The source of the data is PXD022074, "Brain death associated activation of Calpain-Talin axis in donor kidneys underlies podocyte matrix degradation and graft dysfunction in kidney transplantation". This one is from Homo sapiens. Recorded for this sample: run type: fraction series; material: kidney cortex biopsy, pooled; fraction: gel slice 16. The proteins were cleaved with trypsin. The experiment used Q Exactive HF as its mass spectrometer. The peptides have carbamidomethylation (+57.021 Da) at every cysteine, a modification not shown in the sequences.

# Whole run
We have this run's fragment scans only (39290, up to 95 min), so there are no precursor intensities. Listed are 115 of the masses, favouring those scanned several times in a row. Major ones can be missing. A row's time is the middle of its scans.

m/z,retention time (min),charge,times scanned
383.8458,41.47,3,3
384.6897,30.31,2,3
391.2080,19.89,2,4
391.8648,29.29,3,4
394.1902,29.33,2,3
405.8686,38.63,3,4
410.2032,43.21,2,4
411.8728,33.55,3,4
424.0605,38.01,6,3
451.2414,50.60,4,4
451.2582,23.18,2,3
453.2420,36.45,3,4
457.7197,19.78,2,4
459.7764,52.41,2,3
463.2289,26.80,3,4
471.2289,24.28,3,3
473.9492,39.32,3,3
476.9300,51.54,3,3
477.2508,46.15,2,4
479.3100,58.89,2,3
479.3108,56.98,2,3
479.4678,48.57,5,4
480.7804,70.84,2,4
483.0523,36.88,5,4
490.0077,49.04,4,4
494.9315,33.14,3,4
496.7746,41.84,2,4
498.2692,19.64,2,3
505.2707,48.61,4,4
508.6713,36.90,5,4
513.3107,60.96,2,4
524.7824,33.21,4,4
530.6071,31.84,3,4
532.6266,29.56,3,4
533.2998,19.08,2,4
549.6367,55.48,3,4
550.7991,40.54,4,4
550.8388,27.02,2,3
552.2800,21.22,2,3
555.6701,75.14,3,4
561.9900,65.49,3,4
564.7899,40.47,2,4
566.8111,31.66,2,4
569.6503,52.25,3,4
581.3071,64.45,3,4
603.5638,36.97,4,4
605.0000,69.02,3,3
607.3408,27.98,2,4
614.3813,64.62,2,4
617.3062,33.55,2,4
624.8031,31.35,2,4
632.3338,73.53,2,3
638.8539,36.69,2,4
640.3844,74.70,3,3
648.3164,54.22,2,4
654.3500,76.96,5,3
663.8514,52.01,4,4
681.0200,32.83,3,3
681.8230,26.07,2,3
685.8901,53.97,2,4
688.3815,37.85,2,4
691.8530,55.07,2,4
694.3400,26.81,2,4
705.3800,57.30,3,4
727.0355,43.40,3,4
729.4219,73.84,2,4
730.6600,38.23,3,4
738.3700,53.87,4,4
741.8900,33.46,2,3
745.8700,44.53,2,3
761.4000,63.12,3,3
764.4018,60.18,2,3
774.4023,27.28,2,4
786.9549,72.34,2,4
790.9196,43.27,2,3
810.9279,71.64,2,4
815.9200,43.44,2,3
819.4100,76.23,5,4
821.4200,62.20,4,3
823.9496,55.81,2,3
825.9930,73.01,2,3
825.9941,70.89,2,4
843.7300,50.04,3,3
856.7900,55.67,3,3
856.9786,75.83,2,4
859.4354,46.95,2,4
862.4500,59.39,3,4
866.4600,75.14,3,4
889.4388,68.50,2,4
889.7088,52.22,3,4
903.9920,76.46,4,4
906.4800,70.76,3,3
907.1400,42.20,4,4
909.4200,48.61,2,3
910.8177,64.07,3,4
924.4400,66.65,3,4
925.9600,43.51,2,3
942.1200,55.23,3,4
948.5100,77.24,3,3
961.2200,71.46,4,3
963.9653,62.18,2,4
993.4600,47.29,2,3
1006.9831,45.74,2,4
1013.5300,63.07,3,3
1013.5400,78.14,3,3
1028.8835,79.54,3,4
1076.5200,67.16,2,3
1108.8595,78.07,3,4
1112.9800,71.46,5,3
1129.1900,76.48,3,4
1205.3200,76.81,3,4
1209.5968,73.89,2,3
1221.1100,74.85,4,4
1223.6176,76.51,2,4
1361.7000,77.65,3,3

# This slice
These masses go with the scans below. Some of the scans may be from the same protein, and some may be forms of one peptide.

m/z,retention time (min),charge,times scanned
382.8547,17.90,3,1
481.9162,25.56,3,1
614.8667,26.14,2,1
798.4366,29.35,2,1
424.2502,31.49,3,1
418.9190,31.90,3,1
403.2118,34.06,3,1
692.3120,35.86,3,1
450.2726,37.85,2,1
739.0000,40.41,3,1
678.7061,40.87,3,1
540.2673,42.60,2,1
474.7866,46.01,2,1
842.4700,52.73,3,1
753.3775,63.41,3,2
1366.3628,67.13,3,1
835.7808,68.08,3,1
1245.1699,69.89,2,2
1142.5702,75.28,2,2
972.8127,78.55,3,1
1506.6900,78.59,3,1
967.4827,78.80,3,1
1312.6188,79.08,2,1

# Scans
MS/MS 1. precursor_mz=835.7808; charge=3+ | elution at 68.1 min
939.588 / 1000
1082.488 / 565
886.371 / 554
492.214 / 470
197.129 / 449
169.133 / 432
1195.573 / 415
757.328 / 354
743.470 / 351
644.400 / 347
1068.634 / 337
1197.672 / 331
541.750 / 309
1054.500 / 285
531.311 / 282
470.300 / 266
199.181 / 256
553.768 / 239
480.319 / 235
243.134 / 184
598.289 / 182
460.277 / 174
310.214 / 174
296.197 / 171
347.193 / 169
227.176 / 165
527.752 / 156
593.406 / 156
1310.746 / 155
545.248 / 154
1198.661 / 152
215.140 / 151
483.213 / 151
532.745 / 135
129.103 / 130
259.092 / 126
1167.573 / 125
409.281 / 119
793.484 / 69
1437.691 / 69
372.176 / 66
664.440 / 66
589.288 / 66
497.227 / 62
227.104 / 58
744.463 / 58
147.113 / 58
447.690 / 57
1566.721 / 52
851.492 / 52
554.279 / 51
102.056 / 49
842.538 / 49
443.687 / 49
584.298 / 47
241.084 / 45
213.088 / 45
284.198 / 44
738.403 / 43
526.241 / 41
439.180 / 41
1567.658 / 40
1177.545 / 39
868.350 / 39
Likeliest peptide: AW[Oxidation]RDPDEPVLLEEPVVLALAEK (likely, 70%); another sequence or form (unlikely, 30%)
Peak assignments: 147.113 y1, 347.193 y3, 460.277 y4, 531.311 y5, 644.400 y6, 743.470 y7, 842.538 y8, 939.588 y9, 470.300 y9^2, 1068.634 y10, 1197.672 y11, 1310.746 y12, 545.248 b4, 757.328 b6, 886.371 b7, 443.687 b7^2, 492.214 b8^2, 1082.488 b9, 541.750 b9^2, 1195.573 b10, 598.289 b10^2, 1437.691 b12, 1566.721 b13, 129.103 y1-H2O, 868.350 b7-H2O, 483.213 b8-H2O^2, 532.745 b9-H2O^2, 1177.545 b10-H2O, 589.288 b10-H2O^2, 1054.500 a9, 169.133 int PV-CO, 197.129 int PV, 199.181 int LL-CO, 213.088 int DP, 215.140 int LE-CO, 227.104 int EP, 227.176 int LL, 241.084 int EE-H2O, 243.134 int LE, 259.092 int EE, 284.198 int VLA, 296.197 int PVV, 310.214 int PVL, 372.176 int LEE, 409.281 int PVVL, 439.180 int PDEP, 480.319 int PVVLA, 593.406 int PVVLAL, 102.056 imm E

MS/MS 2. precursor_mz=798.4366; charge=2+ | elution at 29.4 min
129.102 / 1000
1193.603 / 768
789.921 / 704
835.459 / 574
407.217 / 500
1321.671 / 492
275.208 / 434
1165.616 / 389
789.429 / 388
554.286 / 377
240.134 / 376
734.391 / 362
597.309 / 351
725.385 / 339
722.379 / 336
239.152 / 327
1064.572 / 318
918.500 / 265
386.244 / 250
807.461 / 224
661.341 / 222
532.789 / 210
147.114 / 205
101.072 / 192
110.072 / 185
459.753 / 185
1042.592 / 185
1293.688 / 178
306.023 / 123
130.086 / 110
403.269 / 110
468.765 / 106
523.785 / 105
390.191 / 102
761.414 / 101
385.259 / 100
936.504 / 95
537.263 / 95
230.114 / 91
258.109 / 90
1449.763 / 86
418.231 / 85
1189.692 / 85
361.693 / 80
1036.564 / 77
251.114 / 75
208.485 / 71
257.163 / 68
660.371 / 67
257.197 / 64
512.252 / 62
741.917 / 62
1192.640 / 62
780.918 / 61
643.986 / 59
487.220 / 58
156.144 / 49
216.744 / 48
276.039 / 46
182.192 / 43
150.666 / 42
Likeliest peptide: [Acetyl]-AHRFPALTQEQKK (confident, 99%)
Peak assignments: 147.114 y1, 275.208 y2, 403.269 y3, 660.371 y5, 761.414 y6, 1042.592 y9, 741.917 y12^2, 251.114 b2, 407.217 b3, 554.286 b4, 722.379 b6, 361.693 b6^2, 835.459 b7, 418.231 b7^2, 936.504 b8, 468.765 b8^2, 1064.572 b9, 532.789 b9^2, 1193.603 b10, 597.309 b10^2, 1321.671 b11, 661.341 b11^2, 1449.763 b12, 725.385 b12^2, 129.102 y1-H2O, 130.086 y1-NH3, 257.197 y2-H2O, 385.259 y3-H2O, 386.244 y3-NH3, 390.191 b3-NH3, 537.263 b4-NH3, 918.500 b8-H2O, 459.753 b8-H2O^2, 523.785 b9-H2O^2, 807.461 a7, 1165.616 a10, 789.429 parent-H2O^2, 789.921 parent-NH3^2, 230.114 int TQ, 257.163 int QK, 258.109 int QE, 487.220 int TQEQ, 101.072 imm Q, 110.072 imm H

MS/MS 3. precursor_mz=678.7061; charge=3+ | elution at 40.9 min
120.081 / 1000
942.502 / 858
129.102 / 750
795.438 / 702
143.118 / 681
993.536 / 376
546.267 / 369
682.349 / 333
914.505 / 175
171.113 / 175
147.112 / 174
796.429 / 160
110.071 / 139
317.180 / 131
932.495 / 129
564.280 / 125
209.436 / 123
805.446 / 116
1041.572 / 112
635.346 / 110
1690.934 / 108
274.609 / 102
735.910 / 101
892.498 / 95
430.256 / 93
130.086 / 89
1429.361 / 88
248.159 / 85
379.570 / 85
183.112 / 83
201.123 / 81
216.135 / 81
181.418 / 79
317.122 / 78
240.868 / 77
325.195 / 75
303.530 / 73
Likeliest peptide: AVPREELFVTSKLW[Oxidation]NTK (likely, 75%); another sequence or form (unlikely, 25%)
Peak assignments: 147.112 y1, 248.159 y2, 564.280 y4, 805.446 y6, 892.498 y7, 993.536 y8, 932.495 y15^2, 171.113 b2, 682.349 b6, 795.438 b7, 942.502 b8, 1041.572 b9, 735.910 b13^2, 129.102 y1-H2O, 130.086 y1-NH3, 546.267 y4-H2O, 143.118 a2, 914.505 a8, 183.112 int VT-H2O, 201.123 int VT, 216.135 int SK, 317.122 int W[Oxidation]N, 317.180 int TSK, 120.081 imm F

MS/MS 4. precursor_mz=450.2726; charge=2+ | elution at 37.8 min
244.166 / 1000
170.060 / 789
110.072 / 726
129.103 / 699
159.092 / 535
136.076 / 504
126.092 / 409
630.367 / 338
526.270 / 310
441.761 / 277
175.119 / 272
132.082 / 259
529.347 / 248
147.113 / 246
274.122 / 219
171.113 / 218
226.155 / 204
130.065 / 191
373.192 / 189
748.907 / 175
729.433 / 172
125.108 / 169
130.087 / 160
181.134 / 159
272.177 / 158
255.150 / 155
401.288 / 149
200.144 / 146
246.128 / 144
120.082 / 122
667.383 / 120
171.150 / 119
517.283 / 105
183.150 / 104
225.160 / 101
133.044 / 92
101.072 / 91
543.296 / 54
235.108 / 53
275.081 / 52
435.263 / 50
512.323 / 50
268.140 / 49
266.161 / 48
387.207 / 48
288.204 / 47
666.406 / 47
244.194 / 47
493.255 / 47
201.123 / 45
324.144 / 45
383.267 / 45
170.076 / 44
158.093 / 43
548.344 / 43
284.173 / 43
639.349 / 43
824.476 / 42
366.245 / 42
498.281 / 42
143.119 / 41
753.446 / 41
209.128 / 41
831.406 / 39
Likeliest peptide: [Acetyl]-KVICIPK (probable, 90%)
Peak assignments: 147.113 y1, 244.166 y2, 517.283 y4, 630.367 y5, 729.433 y6, 171.113 b1, 383.267 b3, 543.296 b4, 129.103 y1-H2O, 130.087 y1-NH3, 226.155 y2-H2O, 526.270 b4-NH3, 639.349 b5-NH3, 143.119 a1, 441.761 parent-NH3^2, 373.192 int VIC, 387.207 int ICI, 133.044 imm C(cam)

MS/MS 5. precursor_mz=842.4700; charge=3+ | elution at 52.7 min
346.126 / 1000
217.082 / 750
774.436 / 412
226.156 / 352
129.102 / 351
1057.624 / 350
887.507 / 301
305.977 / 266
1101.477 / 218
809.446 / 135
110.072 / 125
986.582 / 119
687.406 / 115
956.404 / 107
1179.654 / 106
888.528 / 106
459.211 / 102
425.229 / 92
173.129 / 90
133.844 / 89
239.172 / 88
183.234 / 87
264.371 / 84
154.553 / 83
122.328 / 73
Likeliest peptide: SEEIPKPSKDGVTVAVISGEALGIK at M+1 (probable, 90%)
Peak assignments: 687.406 y7, 774.436 y8, 887.507 y9, 986.582 y10, 1057.624 y11, 217.082 b2, 346.126 b3, 459.211 b4, 129.102 y1-H2O, 226.156 int PK

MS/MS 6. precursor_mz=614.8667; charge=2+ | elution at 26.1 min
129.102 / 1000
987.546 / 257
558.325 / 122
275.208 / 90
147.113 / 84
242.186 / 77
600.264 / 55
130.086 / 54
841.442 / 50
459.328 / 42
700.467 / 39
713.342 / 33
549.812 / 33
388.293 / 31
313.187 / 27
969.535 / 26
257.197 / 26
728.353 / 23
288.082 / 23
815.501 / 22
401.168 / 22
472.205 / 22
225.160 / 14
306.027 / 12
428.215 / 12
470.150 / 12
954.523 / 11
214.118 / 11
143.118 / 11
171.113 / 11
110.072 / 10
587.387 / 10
Likeliest peptide: LKGDDLQAIKK (confident, 99%)
Peak assignments: 147.113 y1, 275.208 y2, 388.293 y3, 459.328 y4, 587.387 y5, 700.467 y6, 815.501 y7, 987.546 y9, 558.325 y10^2, 242.186 b2, 841.442 b8, 954.523 b9, 129.102 y1-H2O, 130.086 y1-NH3, 257.197 y2-H2O, 969.535 y9-H2O, 549.812 y10-NH3^2, 225.160 b2-NH3, 288.082 int GDD, 313.187 int LQA, 401.168 int GDDL, 428.215 int DLQA, 472.205 int DDLQ

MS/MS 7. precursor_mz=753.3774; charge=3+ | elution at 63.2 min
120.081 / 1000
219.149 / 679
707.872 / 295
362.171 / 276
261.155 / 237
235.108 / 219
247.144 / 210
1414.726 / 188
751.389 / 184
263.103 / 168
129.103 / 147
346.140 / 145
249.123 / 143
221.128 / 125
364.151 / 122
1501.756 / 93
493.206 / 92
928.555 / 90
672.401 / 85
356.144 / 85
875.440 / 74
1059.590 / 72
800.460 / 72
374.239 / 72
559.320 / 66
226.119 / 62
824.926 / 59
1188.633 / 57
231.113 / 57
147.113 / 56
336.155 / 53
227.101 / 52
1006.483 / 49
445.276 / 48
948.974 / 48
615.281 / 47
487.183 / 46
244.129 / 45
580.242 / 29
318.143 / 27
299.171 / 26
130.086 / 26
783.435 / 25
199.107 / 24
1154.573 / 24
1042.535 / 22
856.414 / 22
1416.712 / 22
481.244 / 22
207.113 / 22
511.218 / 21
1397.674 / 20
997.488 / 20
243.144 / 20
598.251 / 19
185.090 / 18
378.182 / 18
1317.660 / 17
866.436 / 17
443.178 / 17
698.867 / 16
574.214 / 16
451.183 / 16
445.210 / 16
Likeliest peptide: VFDFTFSPEEMKQLNALNK (confident, 99%)
Peak assignments: 147.113 y1, 261.155 y2, 374.239 y3, 445.276 y4, 559.320 y5, 672.401 y6, 800.460 y7, 928.555 y8, 1059.590 y9, 1188.633 y10, 1317.660 y11, 1414.726 y12, 707.872 y12^2, 1501.756 y13, 751.389 y13^2, 824.926 y14^2, 875.440 y15^2, 948.974 y16^2, 1006.483 y17^2, 247.144 b2, 362.171 b3, 129.103 y1-H2O, 130.086 y1-NH3, 243.144 y2-H2O, 244.129 y2-NH3, 783.435 y7-NH3, 698.867 y12-H2O^2, 866.436 y15-H2O^2, 997.488 y17-H2O^2, 219.149 a2, 185.090 int SP, 199.107 int PE-CO, 207.113 int FS-CO, 221.128 int FT-CO, 227.101 int PE, 231.113 int FT-H2O, 235.108 int FS, 249.123 int FT, 263.103 int FD, 299.171 int LNA, 318.143 int TFS-H2O, 336.155 int TFS, 346.140 int DFT-H2O, 356.144 int PEE, 364.151 int DFT, 443.178 int SPEE, 487.183 int PEEM, 511.218 int FDFT, 615.281 int PEEMK, 120.081 imm F

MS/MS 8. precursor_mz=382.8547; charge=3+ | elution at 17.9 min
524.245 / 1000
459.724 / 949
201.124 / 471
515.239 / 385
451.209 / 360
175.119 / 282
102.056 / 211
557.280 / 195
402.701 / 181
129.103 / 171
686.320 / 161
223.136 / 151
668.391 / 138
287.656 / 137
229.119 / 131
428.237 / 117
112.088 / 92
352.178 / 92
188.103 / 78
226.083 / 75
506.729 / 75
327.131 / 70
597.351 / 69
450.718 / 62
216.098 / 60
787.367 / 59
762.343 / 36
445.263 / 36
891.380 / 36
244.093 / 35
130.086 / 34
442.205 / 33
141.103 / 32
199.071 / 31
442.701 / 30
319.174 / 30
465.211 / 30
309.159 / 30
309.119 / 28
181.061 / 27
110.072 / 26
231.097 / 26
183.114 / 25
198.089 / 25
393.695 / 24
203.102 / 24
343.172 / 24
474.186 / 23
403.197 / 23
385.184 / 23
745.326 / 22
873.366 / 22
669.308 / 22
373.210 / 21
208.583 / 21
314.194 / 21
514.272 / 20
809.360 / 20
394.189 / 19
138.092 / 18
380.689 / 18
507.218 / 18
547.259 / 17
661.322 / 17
Likeliest peptide: VENTEENRR (confident, 99%)
Peak assignments: 175.119 y1, 445.263 y3, 223.136 y3^2, 287.656 y4^2, 352.178 y5^2, 402.701 y6^2, 459.724 y7^2, 524.245 y8^2, 229.119 b2, 314.194 y2-NH3, 428.237 y3-NH3, 557.280 y4-NH3, 686.320 y5-NH3, 343.172 y5-H2O^2, 787.367 y6-NH3, 393.695 y6-H2O^2, 394.189 y6-NH3^2, 450.718 y7-H2O^2, 451.209 y7-NH3^2, 515.239 y8-H2O^2, 201.124 a2, 188.103 int NT-CO, 198.089 int NT-H2O, 203.102 int TE-CO, 216.098 int NT, 226.083 int EN-H2O, 231.097 int TE, 244.093 int EN, 474.186 int ENTE, 102.056 imm E, 112.088 imm R-NH3

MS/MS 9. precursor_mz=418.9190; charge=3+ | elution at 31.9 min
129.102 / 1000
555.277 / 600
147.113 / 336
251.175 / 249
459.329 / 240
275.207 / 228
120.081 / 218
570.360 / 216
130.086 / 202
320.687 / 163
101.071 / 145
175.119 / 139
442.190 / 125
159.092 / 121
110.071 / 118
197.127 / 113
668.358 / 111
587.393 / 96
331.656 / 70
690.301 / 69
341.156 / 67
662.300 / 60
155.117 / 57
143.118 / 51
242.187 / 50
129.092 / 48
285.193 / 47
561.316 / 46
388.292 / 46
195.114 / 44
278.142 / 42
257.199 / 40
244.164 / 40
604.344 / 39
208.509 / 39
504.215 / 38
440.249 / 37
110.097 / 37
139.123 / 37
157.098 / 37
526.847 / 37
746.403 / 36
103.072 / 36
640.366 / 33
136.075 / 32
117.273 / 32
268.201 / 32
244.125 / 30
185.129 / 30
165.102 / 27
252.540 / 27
Compared with scan 6, this peptide measures about 26.02 Da heavier. Recurring here: scan 6's y1, y2, y3, y4 and y5. Shifted by that mass: that scan's b2 to 268.201.
Likeliest peptide: [Delta:H(2)C(2)]-LKGDDLQAIKK (probable, 90%)
Peak assignments: 147.113 y1, 275.207 y2, 388.292 y3, 459.329 y4, 587.393 y5, 268.201 b2, 440.249 b4, 555.277 b5, 278.142 b5^2, 668.358 b6, 129.102 y1-H2O, 130.086 y1-NH3, 257.199 y2-H2O, 570.360 y5-NH3, 251.175 b2-NH3, 640.366 a6, 185.129 int AI, 242.187 int IK, 101.071 imm Q

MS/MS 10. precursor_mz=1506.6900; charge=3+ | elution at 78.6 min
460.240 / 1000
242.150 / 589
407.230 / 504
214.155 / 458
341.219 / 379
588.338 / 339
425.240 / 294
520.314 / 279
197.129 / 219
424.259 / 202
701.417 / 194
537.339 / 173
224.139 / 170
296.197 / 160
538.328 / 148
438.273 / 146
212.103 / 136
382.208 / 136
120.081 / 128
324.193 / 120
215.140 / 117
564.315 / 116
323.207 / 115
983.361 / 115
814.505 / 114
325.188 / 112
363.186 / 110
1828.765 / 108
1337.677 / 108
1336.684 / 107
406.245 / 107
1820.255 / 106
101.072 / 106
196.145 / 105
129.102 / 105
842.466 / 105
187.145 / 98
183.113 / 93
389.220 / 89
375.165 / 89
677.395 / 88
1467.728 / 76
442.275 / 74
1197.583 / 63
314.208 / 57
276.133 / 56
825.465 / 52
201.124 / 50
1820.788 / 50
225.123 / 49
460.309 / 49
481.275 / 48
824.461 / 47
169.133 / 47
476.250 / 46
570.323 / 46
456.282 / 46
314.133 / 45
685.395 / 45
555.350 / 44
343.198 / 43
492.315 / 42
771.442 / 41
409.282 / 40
Likeliest peptide: QLVTLFSAPNYCGEFDN[Deamidated]AGGMMSVDETLMCSFQILKPSEK at M+2 (possible, 40%); QLVTLFSAPN[Deamidated]YCGEFDNAGGMMSVDETLMCSFQILKPSEK at M+2 (unlikely, 35%); QLVTLFSAPNYCGEFDNAGGMMSVDETLMCSFQILKPSEK at M+3 (unlikely, 15%)
Peak assignments, assuming the first: 363.186 y3, 460.240 y4, 588.338 y5, 701.417 y6, 814.505 y7, 1336.684 y11, 1467.728 y12, 1828.765 y32^2, 242.150 b2, 341.219 b3, 555.350 b5, 129.102 y1-H2O, 570.323 y5-H2O, 1820.255 y32-NH3^2, 224.139 b2-H2O, 225.123 b2-NH3, 323.207 b3-H2O, 324.193 b3-NH3, 424.259 b4-H2O, 425.240 b4-NH3, 537.339 b5-H2O, 538.328 b5-NH3, 685.395 b6-NH3, 771.442 b7-H2O, 842.466 b8-H2O, 101.072 a1, 214.155 a2, 183.113 int VT-H2O, 187.145 int TL-CO, 197.129 int TL-H2O, 201.124 int VT, 212.103 int PN, 215.140 int TL, 276.133 int FQ, 296.197 int LVT-H2O, 314.133 int PSE, 314.208 int LVT, 375.165 int PNY, 389.220 int FQI, 476.250 int SFQI, 120.081 imm F, 1337.677 y11+i

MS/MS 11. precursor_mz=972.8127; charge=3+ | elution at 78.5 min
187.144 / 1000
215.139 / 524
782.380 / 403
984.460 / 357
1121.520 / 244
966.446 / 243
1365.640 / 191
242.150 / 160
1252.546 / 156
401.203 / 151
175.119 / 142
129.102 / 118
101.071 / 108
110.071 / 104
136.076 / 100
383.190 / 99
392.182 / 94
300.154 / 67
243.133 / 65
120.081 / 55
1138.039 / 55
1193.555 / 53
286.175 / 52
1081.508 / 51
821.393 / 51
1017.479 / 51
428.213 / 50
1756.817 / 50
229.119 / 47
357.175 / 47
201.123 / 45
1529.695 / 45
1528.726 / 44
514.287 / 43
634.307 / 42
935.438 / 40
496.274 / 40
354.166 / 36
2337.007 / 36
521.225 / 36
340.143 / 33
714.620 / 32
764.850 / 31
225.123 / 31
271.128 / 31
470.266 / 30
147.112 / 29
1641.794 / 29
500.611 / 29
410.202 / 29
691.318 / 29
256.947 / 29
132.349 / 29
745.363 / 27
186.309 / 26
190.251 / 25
Likeliest peptide: TLADLQLEYLDLYLMHW[Oxidation]PYAFER (probable, 95%)
Peak assignments: 175.119 y1, 782.380 y6, 984.460 y7, 1121.520 y8, 1252.546 y9, 1365.640 y10, 1528.726 y11, 764.850 y11^2, 1641.794 y12, 821.393 y12^2, 1756.817 y13, 935.438 y14^2, 1081.508 y16^2, 1138.039 y17^2, 215.139 b2, 286.175 b3, 401.203 b4, 514.287 b5, 966.446 y7-H2O, 1193.555 y18-NH3^2, 383.190 b4-H2O, 496.274 b5-H2O, 187.144 a2, 201.123 int DL-CO, 225.123 int LE-H2O, 229.119 int DL, 242.150 int LQ, 243.133 int LE, 300.154 int LAD, 340.143 int HW[Oxidation], 357.175 int DLQ, 392.182 int YLD, 428.213 int ADLQ, 521.225 int EYLD, 101.071 imm Q, 110.071 imm H, 120.081 imm F, 136.076 imm Y

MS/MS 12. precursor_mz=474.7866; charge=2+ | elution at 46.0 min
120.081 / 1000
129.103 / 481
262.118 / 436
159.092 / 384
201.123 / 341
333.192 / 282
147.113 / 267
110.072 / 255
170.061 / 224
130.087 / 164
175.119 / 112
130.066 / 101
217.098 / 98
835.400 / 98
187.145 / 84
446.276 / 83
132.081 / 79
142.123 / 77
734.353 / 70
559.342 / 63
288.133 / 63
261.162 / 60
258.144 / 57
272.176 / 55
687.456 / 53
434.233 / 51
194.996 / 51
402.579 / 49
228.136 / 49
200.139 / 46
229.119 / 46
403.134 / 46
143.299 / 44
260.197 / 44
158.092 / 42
Likeliest peptide: FNIKLWK (likely, 65%); another sequence or form (unlikely, 35%)
Peak assignments: 147.113 y1, 333.192 y2, 446.276 y3, 687.456 y5, 262.118 b2, 129.103 y1-H2O, 130.087 y1-NH3, 200.139 int NI-CO, 228.136 int NI, 120.081 imm F, 159.092 imm W

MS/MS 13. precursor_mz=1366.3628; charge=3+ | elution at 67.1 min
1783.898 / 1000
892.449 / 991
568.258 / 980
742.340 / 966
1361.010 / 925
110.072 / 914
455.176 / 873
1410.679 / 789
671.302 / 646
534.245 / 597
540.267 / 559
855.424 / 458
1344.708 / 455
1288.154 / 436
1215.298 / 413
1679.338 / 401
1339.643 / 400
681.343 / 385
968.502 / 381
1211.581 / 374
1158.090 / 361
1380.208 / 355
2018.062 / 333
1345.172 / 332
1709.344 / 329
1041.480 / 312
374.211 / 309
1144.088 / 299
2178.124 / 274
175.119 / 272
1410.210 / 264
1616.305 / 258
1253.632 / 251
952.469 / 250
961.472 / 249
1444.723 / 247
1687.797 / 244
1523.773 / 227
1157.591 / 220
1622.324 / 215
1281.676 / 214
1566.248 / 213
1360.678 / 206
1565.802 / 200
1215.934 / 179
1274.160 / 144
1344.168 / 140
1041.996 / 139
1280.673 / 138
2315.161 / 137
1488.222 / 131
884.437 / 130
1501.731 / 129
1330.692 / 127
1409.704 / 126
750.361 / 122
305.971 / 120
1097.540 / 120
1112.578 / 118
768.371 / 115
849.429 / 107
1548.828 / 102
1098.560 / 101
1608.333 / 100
Likeliest peptide: [Gln->pyro-Glu]-QIDDILSVASVRPAVLQVECHPYLAQNELIAHCQAR (confident, 99%)
Peak assignments: 175.119 y1, 374.211 y3, 534.245 y4, 671.302 y5, 742.340 y6, 855.424 y7, 968.502 y8, 1097.540 y9, 1211.581 y10, 1339.643 y11, 1410.679 y12, 1523.773 y13, 1783.898 y15, 892.449 y15^2, 1360.678 y23^2, 455.176 b4, 568.258 b5, 681.343 b6, 768.371 b7, 1280.673 b12, 1157.591 b21^2, 540.267 y9-H2O^2, 952.469 y16-NH3^2, 750.361 b7-H2O, 849.429 b8-H2O, 110.072 imm H, 1158.090 b21^2+i, 1281.676 b12+i

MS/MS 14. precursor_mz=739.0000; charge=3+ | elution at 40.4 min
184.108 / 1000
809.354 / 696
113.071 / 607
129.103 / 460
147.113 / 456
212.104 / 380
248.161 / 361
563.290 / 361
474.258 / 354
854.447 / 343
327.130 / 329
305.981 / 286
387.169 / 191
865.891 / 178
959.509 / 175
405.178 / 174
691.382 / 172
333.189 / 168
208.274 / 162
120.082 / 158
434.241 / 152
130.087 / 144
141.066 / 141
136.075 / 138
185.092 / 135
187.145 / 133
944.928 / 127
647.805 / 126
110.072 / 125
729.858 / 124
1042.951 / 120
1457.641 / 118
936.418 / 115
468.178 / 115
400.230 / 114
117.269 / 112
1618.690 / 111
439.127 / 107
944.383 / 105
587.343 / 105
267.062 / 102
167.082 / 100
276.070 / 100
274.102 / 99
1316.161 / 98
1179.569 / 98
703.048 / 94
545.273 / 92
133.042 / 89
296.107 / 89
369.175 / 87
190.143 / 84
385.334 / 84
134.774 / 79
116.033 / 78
Likeliest peptide: [Delta:H(2)C(2)]-NADGTICYDSTHYKETWK (probable, 85%); another sequence or form (unlikely, 15%)
Peak assignments: 147.113 y1, 333.189 y2, 434.241 y3, 563.290 y4, 691.382 y5, 854.447 y6, 1179.569 y9, 647.805 y10^2, 1457.641 y11, 809.354 y12^2, 865.891 y13^2, 944.928 y15^2, 141.066 b1, 212.104 b2, 327.130 b3, 129.103 y1-H2O, 130.087 y1-NH3, 545.273 y4-H2O, 936.418 y15-NH3^2, 468.178 b5-NH3, 113.071 a1, 184.108 a2, 274.102 int DGT, 439.127 int CYD, 110.072 imm H, 133.042 imm C(cam), 136.075 imm Y

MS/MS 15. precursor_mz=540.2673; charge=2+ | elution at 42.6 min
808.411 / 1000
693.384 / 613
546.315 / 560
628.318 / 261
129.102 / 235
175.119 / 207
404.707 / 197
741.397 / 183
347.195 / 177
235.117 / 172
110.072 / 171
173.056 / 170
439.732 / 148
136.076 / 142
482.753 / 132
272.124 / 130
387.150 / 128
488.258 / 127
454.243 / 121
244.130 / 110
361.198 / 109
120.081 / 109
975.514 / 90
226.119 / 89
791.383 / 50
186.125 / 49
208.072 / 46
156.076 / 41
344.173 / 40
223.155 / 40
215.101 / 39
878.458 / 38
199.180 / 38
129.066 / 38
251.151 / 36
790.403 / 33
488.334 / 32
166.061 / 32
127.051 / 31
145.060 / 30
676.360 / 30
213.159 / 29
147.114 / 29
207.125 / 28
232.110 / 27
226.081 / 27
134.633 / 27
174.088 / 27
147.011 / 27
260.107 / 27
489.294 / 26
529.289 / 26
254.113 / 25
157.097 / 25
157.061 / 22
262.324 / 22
Likeliest peptide: DGVDFGKWR (confident, 99%)
Peak assignments: 175.119 y1, 361.198 y2, 489.294 y3, 546.315 y4, 693.384 y5, 347.195 y5^2, 808.411 y6, 404.707 y6^2, 454.243 y7^2, 482.753 y8^2, 173.056 b2, 272.124 b3, 387.150 b4, 344.173 y2-NH3, 529.289 y4-NH3, 676.360 y5-NH3, 790.403 y6-H2O, 791.383 y6-NH3, 254.113 b3-H2O, 145.060 a2, 244.130 a3, 129.102 int GV-CO, 157.097 int GV, 186.125 int GK, 215.101 int VD, 120.081 imm F

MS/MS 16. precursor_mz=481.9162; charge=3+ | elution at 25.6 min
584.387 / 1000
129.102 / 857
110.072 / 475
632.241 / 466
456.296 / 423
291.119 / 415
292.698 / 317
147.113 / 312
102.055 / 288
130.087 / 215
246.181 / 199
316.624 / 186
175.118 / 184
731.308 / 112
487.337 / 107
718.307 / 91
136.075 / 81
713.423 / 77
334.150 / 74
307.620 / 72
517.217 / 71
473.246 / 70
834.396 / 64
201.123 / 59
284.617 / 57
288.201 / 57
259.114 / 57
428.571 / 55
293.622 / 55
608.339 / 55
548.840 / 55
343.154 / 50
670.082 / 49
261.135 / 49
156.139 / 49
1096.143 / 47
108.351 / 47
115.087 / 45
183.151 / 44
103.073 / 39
Likeliest peptide: HH[Oxidation]PEDVEPALRK (possible, 40%); H[Oxidation]HPEDVEPALRK (unlikely, 30%); another sequence or form (unlikely, 30%)
Peak assignments, assuming the first: 147.113 y1, 487.337 y4, 584.387 y5, 292.698 y5^2, 713.423 y6, 291.119 b2, 517.217 b4, 259.114 b4^2, 632.241 b5, 316.624 b5^2, 731.308 b6, 129.102 y1-H2O, 130.087 y1-NH3, 307.620 b5-H2O^2, 102.055 imm E, 110.072 imm H

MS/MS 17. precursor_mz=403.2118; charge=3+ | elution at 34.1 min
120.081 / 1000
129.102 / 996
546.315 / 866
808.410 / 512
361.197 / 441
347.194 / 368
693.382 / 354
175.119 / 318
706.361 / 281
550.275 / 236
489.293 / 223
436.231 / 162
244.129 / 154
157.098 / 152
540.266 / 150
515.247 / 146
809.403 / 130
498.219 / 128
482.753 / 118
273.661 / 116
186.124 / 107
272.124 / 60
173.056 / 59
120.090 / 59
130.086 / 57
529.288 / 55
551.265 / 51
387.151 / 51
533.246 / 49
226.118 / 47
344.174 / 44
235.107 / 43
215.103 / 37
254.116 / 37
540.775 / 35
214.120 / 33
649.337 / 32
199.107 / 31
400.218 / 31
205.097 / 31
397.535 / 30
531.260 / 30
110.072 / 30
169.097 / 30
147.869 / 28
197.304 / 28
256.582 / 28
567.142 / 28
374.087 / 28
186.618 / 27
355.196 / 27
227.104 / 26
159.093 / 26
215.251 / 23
Against scan 15, this peptide measures about 128.09 Da heavier. Shared peaks include that scan's y1, y2, y3, y4, y5, y5^2, y6 and y8^2. Shifted by that mass: that scan's b3 to 400.218 (b4 here), b4 to 515.247 (b5 here).
Likeliest peptide: KDGVDFGKWR (confident, 99%)
Peak assignments: 175.119 y1, 361.197 y2, 489.293 y3, 546.315 y4, 273.661 y4^2, 693.382 y5, 347.194 y5^2, 808.410 y6, 482.753 y8^2, 540.266 y9^2, 244.129 b2, 400.218 b4, 515.247 b5, 344.174 y2-NH3, 529.288 y4-NH3, 531.260 y9-H2O^2, 226.118 b2-H2O, 227.104 b2-NH3, 498.219 b5-NH3, 397.535 parent-NH3^3, 129.102 int GV-CO, 157.098 int GV, 173.056 int DG, 186.124 int GK, 205.097 int FG, 215.103 int VD, 272.124 int DGV, 387.151 int DGVD, 120.081 imm F, 159.093 imm W

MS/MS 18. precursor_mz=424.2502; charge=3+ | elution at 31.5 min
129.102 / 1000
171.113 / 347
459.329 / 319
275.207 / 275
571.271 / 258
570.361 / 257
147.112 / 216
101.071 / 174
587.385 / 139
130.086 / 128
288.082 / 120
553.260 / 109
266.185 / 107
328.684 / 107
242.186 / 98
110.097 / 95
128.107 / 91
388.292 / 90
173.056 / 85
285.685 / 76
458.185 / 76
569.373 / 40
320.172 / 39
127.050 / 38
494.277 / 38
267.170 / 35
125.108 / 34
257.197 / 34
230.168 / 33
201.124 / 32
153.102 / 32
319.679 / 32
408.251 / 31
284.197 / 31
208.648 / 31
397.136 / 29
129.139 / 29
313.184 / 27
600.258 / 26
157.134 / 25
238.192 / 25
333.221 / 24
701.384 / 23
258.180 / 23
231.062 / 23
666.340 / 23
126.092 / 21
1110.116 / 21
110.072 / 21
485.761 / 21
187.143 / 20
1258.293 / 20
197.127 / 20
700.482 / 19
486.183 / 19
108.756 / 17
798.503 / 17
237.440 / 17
Compared with scan 6, this peptide measures about 42.01 Da heavier. Shared peaks include that scan's y1, y2, y3, y4 and y5. Shifted by that mass: scan 6's b2 to 284.197.
Likeliest peptide: [Acetyl]-LKGDDLQAIKK (probable, 90%)
Peak assignments: 147.112 y1, 275.207 y2, 388.292 y3, 459.329 y4, 230.168 y4^2, 587.385 y5, 408.251 y7^2, 494.277 y9^2, 284.197 b2, 171.113 b3^2, 571.271 b5, 129.102 y1-H2O, 130.086 y1-NH3, 257.197 y2-H2O, 258.180 y2-NH3, 570.361 y5-NH3, 285.685 y5-NH3^2, 485.761 y9-NH3^2, 266.185 b2-H2O, 267.170 b2-NH3, 553.260 b5-H2O, 666.340 b6-H2O, 128.107 a1, 173.056 int GD, 231.062 int DD, 242.186 int IK, 288.082 int GDD, 313.184 int LQA, 101.071 imm Q

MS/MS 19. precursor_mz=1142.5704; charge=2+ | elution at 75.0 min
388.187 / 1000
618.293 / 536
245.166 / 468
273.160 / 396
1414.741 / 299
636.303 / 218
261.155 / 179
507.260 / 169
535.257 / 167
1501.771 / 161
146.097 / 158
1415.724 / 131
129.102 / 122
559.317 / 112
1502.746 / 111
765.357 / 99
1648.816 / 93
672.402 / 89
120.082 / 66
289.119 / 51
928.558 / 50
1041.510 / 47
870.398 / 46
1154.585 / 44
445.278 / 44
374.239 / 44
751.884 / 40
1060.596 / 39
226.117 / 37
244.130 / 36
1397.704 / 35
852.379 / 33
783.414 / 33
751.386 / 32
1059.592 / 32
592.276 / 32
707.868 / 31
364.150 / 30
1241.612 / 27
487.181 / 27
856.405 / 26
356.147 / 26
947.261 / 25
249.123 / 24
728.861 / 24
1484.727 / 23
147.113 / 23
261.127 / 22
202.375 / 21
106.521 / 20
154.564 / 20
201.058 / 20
Compared with scan 7, the neutral mass is about 26.02 Da heavier. Shared peaks include that scan's y5, y6, y8, y9, y12, y12^2, y13 and y13^2. Shifted by that mass: that scan's b2 to 273.160, b3 to 388.187.
Likeliest peptide: [Delta:H(2)C(2)]-VFDFTFSPEEMKQLNALNK (probable, 90%)
Peak assignments: 147.113 y1, 261.155 y2, 374.239 y3, 445.278 y4, 559.317 y5, 672.402 y6, 928.558 y8, 1059.592 y9, 1414.741 y12, 707.868 y12^2, 1501.771 y13, 751.386 y13^2, 1648.816 y14, 273.160 b2, 388.187 b3, 535.257 b4, 636.303 b5, 870.398 b7, 129.102 y1-H2O, 244.130 y2-NH3, 1397.704 y12-NH3, 1484.727 y13-NH3, 618.293 b5-H2O, 765.357 b6-H2O, 852.379 b7-H2O, 245.166 a2, 507.260 a4, 249.123 int FT, 356.147 int PEE, 364.150 int DFT, 120.082 imm F, 751.884 y13^2+i, 1060.596 y9+i

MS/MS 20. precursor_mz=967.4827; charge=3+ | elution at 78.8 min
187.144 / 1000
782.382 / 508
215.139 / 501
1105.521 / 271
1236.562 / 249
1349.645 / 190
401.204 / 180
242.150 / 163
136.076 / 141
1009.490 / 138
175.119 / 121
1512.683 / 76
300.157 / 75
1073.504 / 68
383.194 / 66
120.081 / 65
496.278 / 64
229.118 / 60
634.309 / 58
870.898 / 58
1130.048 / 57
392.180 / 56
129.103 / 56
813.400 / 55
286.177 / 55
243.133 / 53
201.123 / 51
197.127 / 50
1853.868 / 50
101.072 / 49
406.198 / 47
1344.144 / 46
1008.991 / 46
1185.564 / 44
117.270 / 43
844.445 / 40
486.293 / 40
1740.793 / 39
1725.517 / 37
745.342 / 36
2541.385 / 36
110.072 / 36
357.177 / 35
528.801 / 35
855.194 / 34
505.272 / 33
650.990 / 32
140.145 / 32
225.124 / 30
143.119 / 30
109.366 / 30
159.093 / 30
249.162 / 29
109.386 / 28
Compared with scan 11, this peptide measures about 15.99 Da lighter. Shared peaks include scan 11's b2, b3, b4, y1 and y6. Moved by the same mass, divided by the ion's charge: scan 11's y8 to 1105.521, y9 to 1236.562, y10 to 1349.645, y12^2 to 813.400, y13 to 1740.793.
Likeliest peptide: TLADLQLEYLDLYLMHWPYAFER (confident, 99%)
Peak assignments: 175.119 y1, 782.382 y6, 1105.521 y8, 1236.562 y9, 1349.645 y10, 813.400 y12^2, 1740.793 y13, 1008.991 y15^2, 1073.504 y16^2, 1130.048 y17^2, 215.139 b2, 286.177 b3, 401.204 b4, 1185.564 y18-NH3^2, 197.127 b2-H2O, 383.194 b4-H2O, 496.278 b5-H2O, 187.144 a2, 201.123 int DL-CO, 225.124 int LE-H2O, 229.118 int DL, 242.150 int LQ, 243.133 int LE, 300.157 int LAD, 357.177 int DLQ, 392.180 int YLD, 406.198 int LEY, 101.072 imm Q, 110.072 imm H, 120.081 imm F, 136.076 imm Y, 159.093 imm W

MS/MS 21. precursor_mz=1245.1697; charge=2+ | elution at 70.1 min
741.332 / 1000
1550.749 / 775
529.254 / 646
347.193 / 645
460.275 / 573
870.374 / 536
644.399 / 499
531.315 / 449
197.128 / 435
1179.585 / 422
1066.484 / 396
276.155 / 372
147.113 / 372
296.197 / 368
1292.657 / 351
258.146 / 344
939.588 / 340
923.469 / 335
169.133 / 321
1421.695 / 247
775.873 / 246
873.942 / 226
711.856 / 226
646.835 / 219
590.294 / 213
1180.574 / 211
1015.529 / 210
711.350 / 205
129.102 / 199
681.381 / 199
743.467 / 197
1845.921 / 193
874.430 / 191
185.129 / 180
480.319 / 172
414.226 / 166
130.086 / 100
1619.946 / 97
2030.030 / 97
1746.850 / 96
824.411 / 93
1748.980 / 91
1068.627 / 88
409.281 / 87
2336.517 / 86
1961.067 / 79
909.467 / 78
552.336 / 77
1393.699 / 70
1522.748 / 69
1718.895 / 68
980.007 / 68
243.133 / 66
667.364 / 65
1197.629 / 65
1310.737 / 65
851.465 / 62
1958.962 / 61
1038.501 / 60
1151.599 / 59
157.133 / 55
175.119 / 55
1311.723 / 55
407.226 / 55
Likeliest peptide: AWRDPDEPVLLEEPVVLALAEK (confident, 99%)
Peak assignments: 147.113 y1, 276.155 y2, 347.193 y3, 460.275 y4, 531.315 y5, 644.399 y6, 743.467 y7, 939.588 y9, 1068.627 y10, 1310.737 y12, 1619.946 y15, 1748.980 y16, 1961.067 y18, 414.226 b3, 529.254 b4, 741.332 b6, 870.374 b7, 1066.484 b9, 1179.585 b10, 1292.657 b11, 646.835 b11^2, 1421.695 b12, 711.350 b12^2, 1550.749 b13, 775.873 b13^2, 824.411 b14^2, 1746.850 b15, 873.942 b15^2, 1845.921 b16, 923.469 b16^2, 980.007 b17^2, 2030.030 b18, 1015.529 b18^2, 129.102 y1-H2O, 130.086 y1-NH3, 258.146 y2-H2O, 1038.501 a9, 1393.699 a12, 1522.748 a13, 157.133 int LA-CO, 169.133 int PV-CO, 185.129 int LA, 197.128 int PV, 243.133 int LE, 296.197 int PVV, 409.281 int PVVL, 480.319 int PVVLA, 552.336 int PVLLE, 681.381 int PVLLEE, 711.856 b12^2+i

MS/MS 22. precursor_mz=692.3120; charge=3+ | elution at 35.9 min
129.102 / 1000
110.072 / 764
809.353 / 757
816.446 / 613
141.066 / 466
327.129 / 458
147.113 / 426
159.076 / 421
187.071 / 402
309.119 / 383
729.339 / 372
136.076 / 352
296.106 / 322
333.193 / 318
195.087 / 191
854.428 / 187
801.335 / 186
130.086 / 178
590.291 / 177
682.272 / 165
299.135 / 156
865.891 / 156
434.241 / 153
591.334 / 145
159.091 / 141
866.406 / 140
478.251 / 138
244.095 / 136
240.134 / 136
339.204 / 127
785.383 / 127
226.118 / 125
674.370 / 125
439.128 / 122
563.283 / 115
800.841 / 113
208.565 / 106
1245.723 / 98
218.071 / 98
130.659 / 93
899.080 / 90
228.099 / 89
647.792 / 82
Compared with scan 14, this peptide measures about 140.06 Da lighter. Shared peaks include that scan's y1, y2, y3, y4, y6, y12^2 and y13^2. Shifted by that mass: that scan's b3 to 187.071 (b2 here).
Likeliest peptide: ADGTICYDSTHYKETWK (confident, 99%)
Peak assignments: 147.113 y1, 333.193 y2, 434.241 y3, 563.283 y4, 854.428 y6, 590.291 y9^2, 729.339 y11^2, 809.353 y12^2, 865.891 y13^2, 187.071 b2, 244.095 b3, 129.102 y1-H2O, 130.086 y1-NH3, 800.841 y12-NH3^2, 327.129 b4-H2O, 159.076 a2, 439.128 int CYD, 110.072 imm H, 136.076 imm Y, 159.091 imm W

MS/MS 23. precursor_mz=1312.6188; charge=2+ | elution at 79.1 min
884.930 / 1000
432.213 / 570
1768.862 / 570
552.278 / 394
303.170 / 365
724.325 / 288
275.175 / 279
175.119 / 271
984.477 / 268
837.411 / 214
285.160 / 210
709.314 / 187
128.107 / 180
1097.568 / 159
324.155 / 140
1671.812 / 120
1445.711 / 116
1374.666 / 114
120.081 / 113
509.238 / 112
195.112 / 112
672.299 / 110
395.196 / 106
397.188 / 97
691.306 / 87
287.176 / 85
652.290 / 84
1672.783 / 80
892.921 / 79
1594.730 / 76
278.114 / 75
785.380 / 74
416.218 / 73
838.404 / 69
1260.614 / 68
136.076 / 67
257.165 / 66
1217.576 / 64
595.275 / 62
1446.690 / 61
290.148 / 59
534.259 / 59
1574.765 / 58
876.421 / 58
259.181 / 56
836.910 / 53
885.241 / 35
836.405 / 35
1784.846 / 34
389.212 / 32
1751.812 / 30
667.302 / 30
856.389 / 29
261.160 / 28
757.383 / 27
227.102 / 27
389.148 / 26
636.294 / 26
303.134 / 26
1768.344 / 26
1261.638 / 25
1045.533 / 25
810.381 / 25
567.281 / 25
Likeliest peptide: [Acetyl]-LFEYGGFPPEANYLFLGDYVDR (probable, 85%); another sequence or form (unlikely, 15%)
Peak assignments: 175.119 y1, 290.148 y2, 389.212 y3, 552.278 y4, 667.302 y5, 724.325 y6, 837.411 y7, 984.477 y8, 1097.568 y9, 1260.614 y10, 1374.666 y11, 1445.711 y12, 1574.765 y13, 1671.812 y14, 836.405 y14^2, 1768.862 y15, 884.930 y15^2, 303.170 b2, 432.213 b3, 595.275 b4, 652.290 b5, 709.314 b6, 856.389 b7, 534.259 y4-H2O, 1751.812 y15-NH3, 876.421 y15-NH3^2, 285.160 b2-H2O, 691.306 b6-H2O, 128.107 a1, 275.175 a2, 567.281 a4, 195.112 int PP, 227.102 int PE, 261.160 int LF, 278.114 int NY, 324.155 int PPE, 395.196 int PPEA, 509.238 int PPEAN, 672.299 int PPEANY, 120.081 imm F, 136.076 imm Y, 836.910 y14^2+i

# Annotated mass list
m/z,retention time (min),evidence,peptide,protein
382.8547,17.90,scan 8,VENTEENRR,ALDOB (or a close relative)
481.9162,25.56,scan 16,HH[Oxidation]PEDVEPALRK (only a guess),"AKR1A1, if the peptide is right"
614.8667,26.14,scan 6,LKGDDLQAIKK,HNRNPC
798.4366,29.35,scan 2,[Acetyl]-AHRFPALTQEQKK,ALDOB
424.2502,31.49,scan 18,[Acetyl]-LKGDDLQAIKK,HNRNPC
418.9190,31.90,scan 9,[Delta:H(2)C(2)]-LKGDDLQAIKK,HNRNPC
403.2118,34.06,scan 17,KDGVDFGKWR,ALDOB
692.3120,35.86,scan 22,ADGTICYDSTHYKETWK,AKR1A1
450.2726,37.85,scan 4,[Acetyl]-KVICIPK,AKR1A1
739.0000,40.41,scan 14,[Delta:H(2)C(2)]-NADGTICYDSTHYKETWK,AKR1A1
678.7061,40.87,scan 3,AVPREELFVTSKLW[Oxidation]NTK (uncertain),"AKR1A1, if the peptide is right"
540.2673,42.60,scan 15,DGVDFGKWR,ALDOB
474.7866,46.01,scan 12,FNIKLWK (uncertain),"PPP1CB (or a close relative), if the peptide is right"
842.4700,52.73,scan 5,SEEIPKPSKDGVTVAVISGEALGIK at M+1,PIR
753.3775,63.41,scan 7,VFDFTFSPEEMKQLNALNK,AKR1A1
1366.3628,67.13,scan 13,[Gln->pyro-Glu]-QIDDILSVASVRPAVLQVECHPYLAQNELIAHCQAR,AKR1A1
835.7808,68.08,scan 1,AW[Oxidation]RDPDEPVLLEEPVVLALAEK (uncertain),"AKR1A1, if the peptide is right"
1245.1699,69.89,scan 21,AWRDPDEPVLLEEPVVLALAEK,AKR1A1
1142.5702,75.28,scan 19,[Delta:H(2)C(2)]-VFDFTFSPEEMKQLNALNK,AKR1A1
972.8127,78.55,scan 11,TLADLQLEYLDLYLMHW[Oxidation]PYAFER,AKR1A1
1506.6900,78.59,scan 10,QLVTLFSAPNYCGEFDN[Deamidated]AGGMMSVDETLMCSFQILKPSEK at M+2 (uncertain),PPP1CB
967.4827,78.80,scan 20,TLADLQLEYLDLYLMHWPYAFER,AKR1A1
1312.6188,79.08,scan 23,[Acetyl]-LFEYGGFPPEANYLFLGDYVDR,PPP1CB

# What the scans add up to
- Scans 2, 8, 15 and 17: 4 peptides of Fructose-bisphosphate aldolase B (ALDOB, P05062). These scans cover residues 2-14, 49-57 and 140-149 of its 364 residues. 1 of the peptides could also come from a close relative.
- Scans 4, 7, 11, 13, 14, 19, 20, 21 and 22: 7 peptides of Aldo-keto reductase family 1 member A1 (AKR1A1, P14550). These scans cover residues 98-120, 128-145, 168-203, 219-240, 257-263 and 276-294 of its 325 residues. Scans 1, 3 and 16 may belong here too.
- Scans 10 and 23: 2 peptides of Serine/threonine-protein phosphatase PP1-beta catalytic subunit (PPP1CB, P62140). These scans cover residues 74-95 and 261-300 of its 327 residues. Scan 12 may belong here too.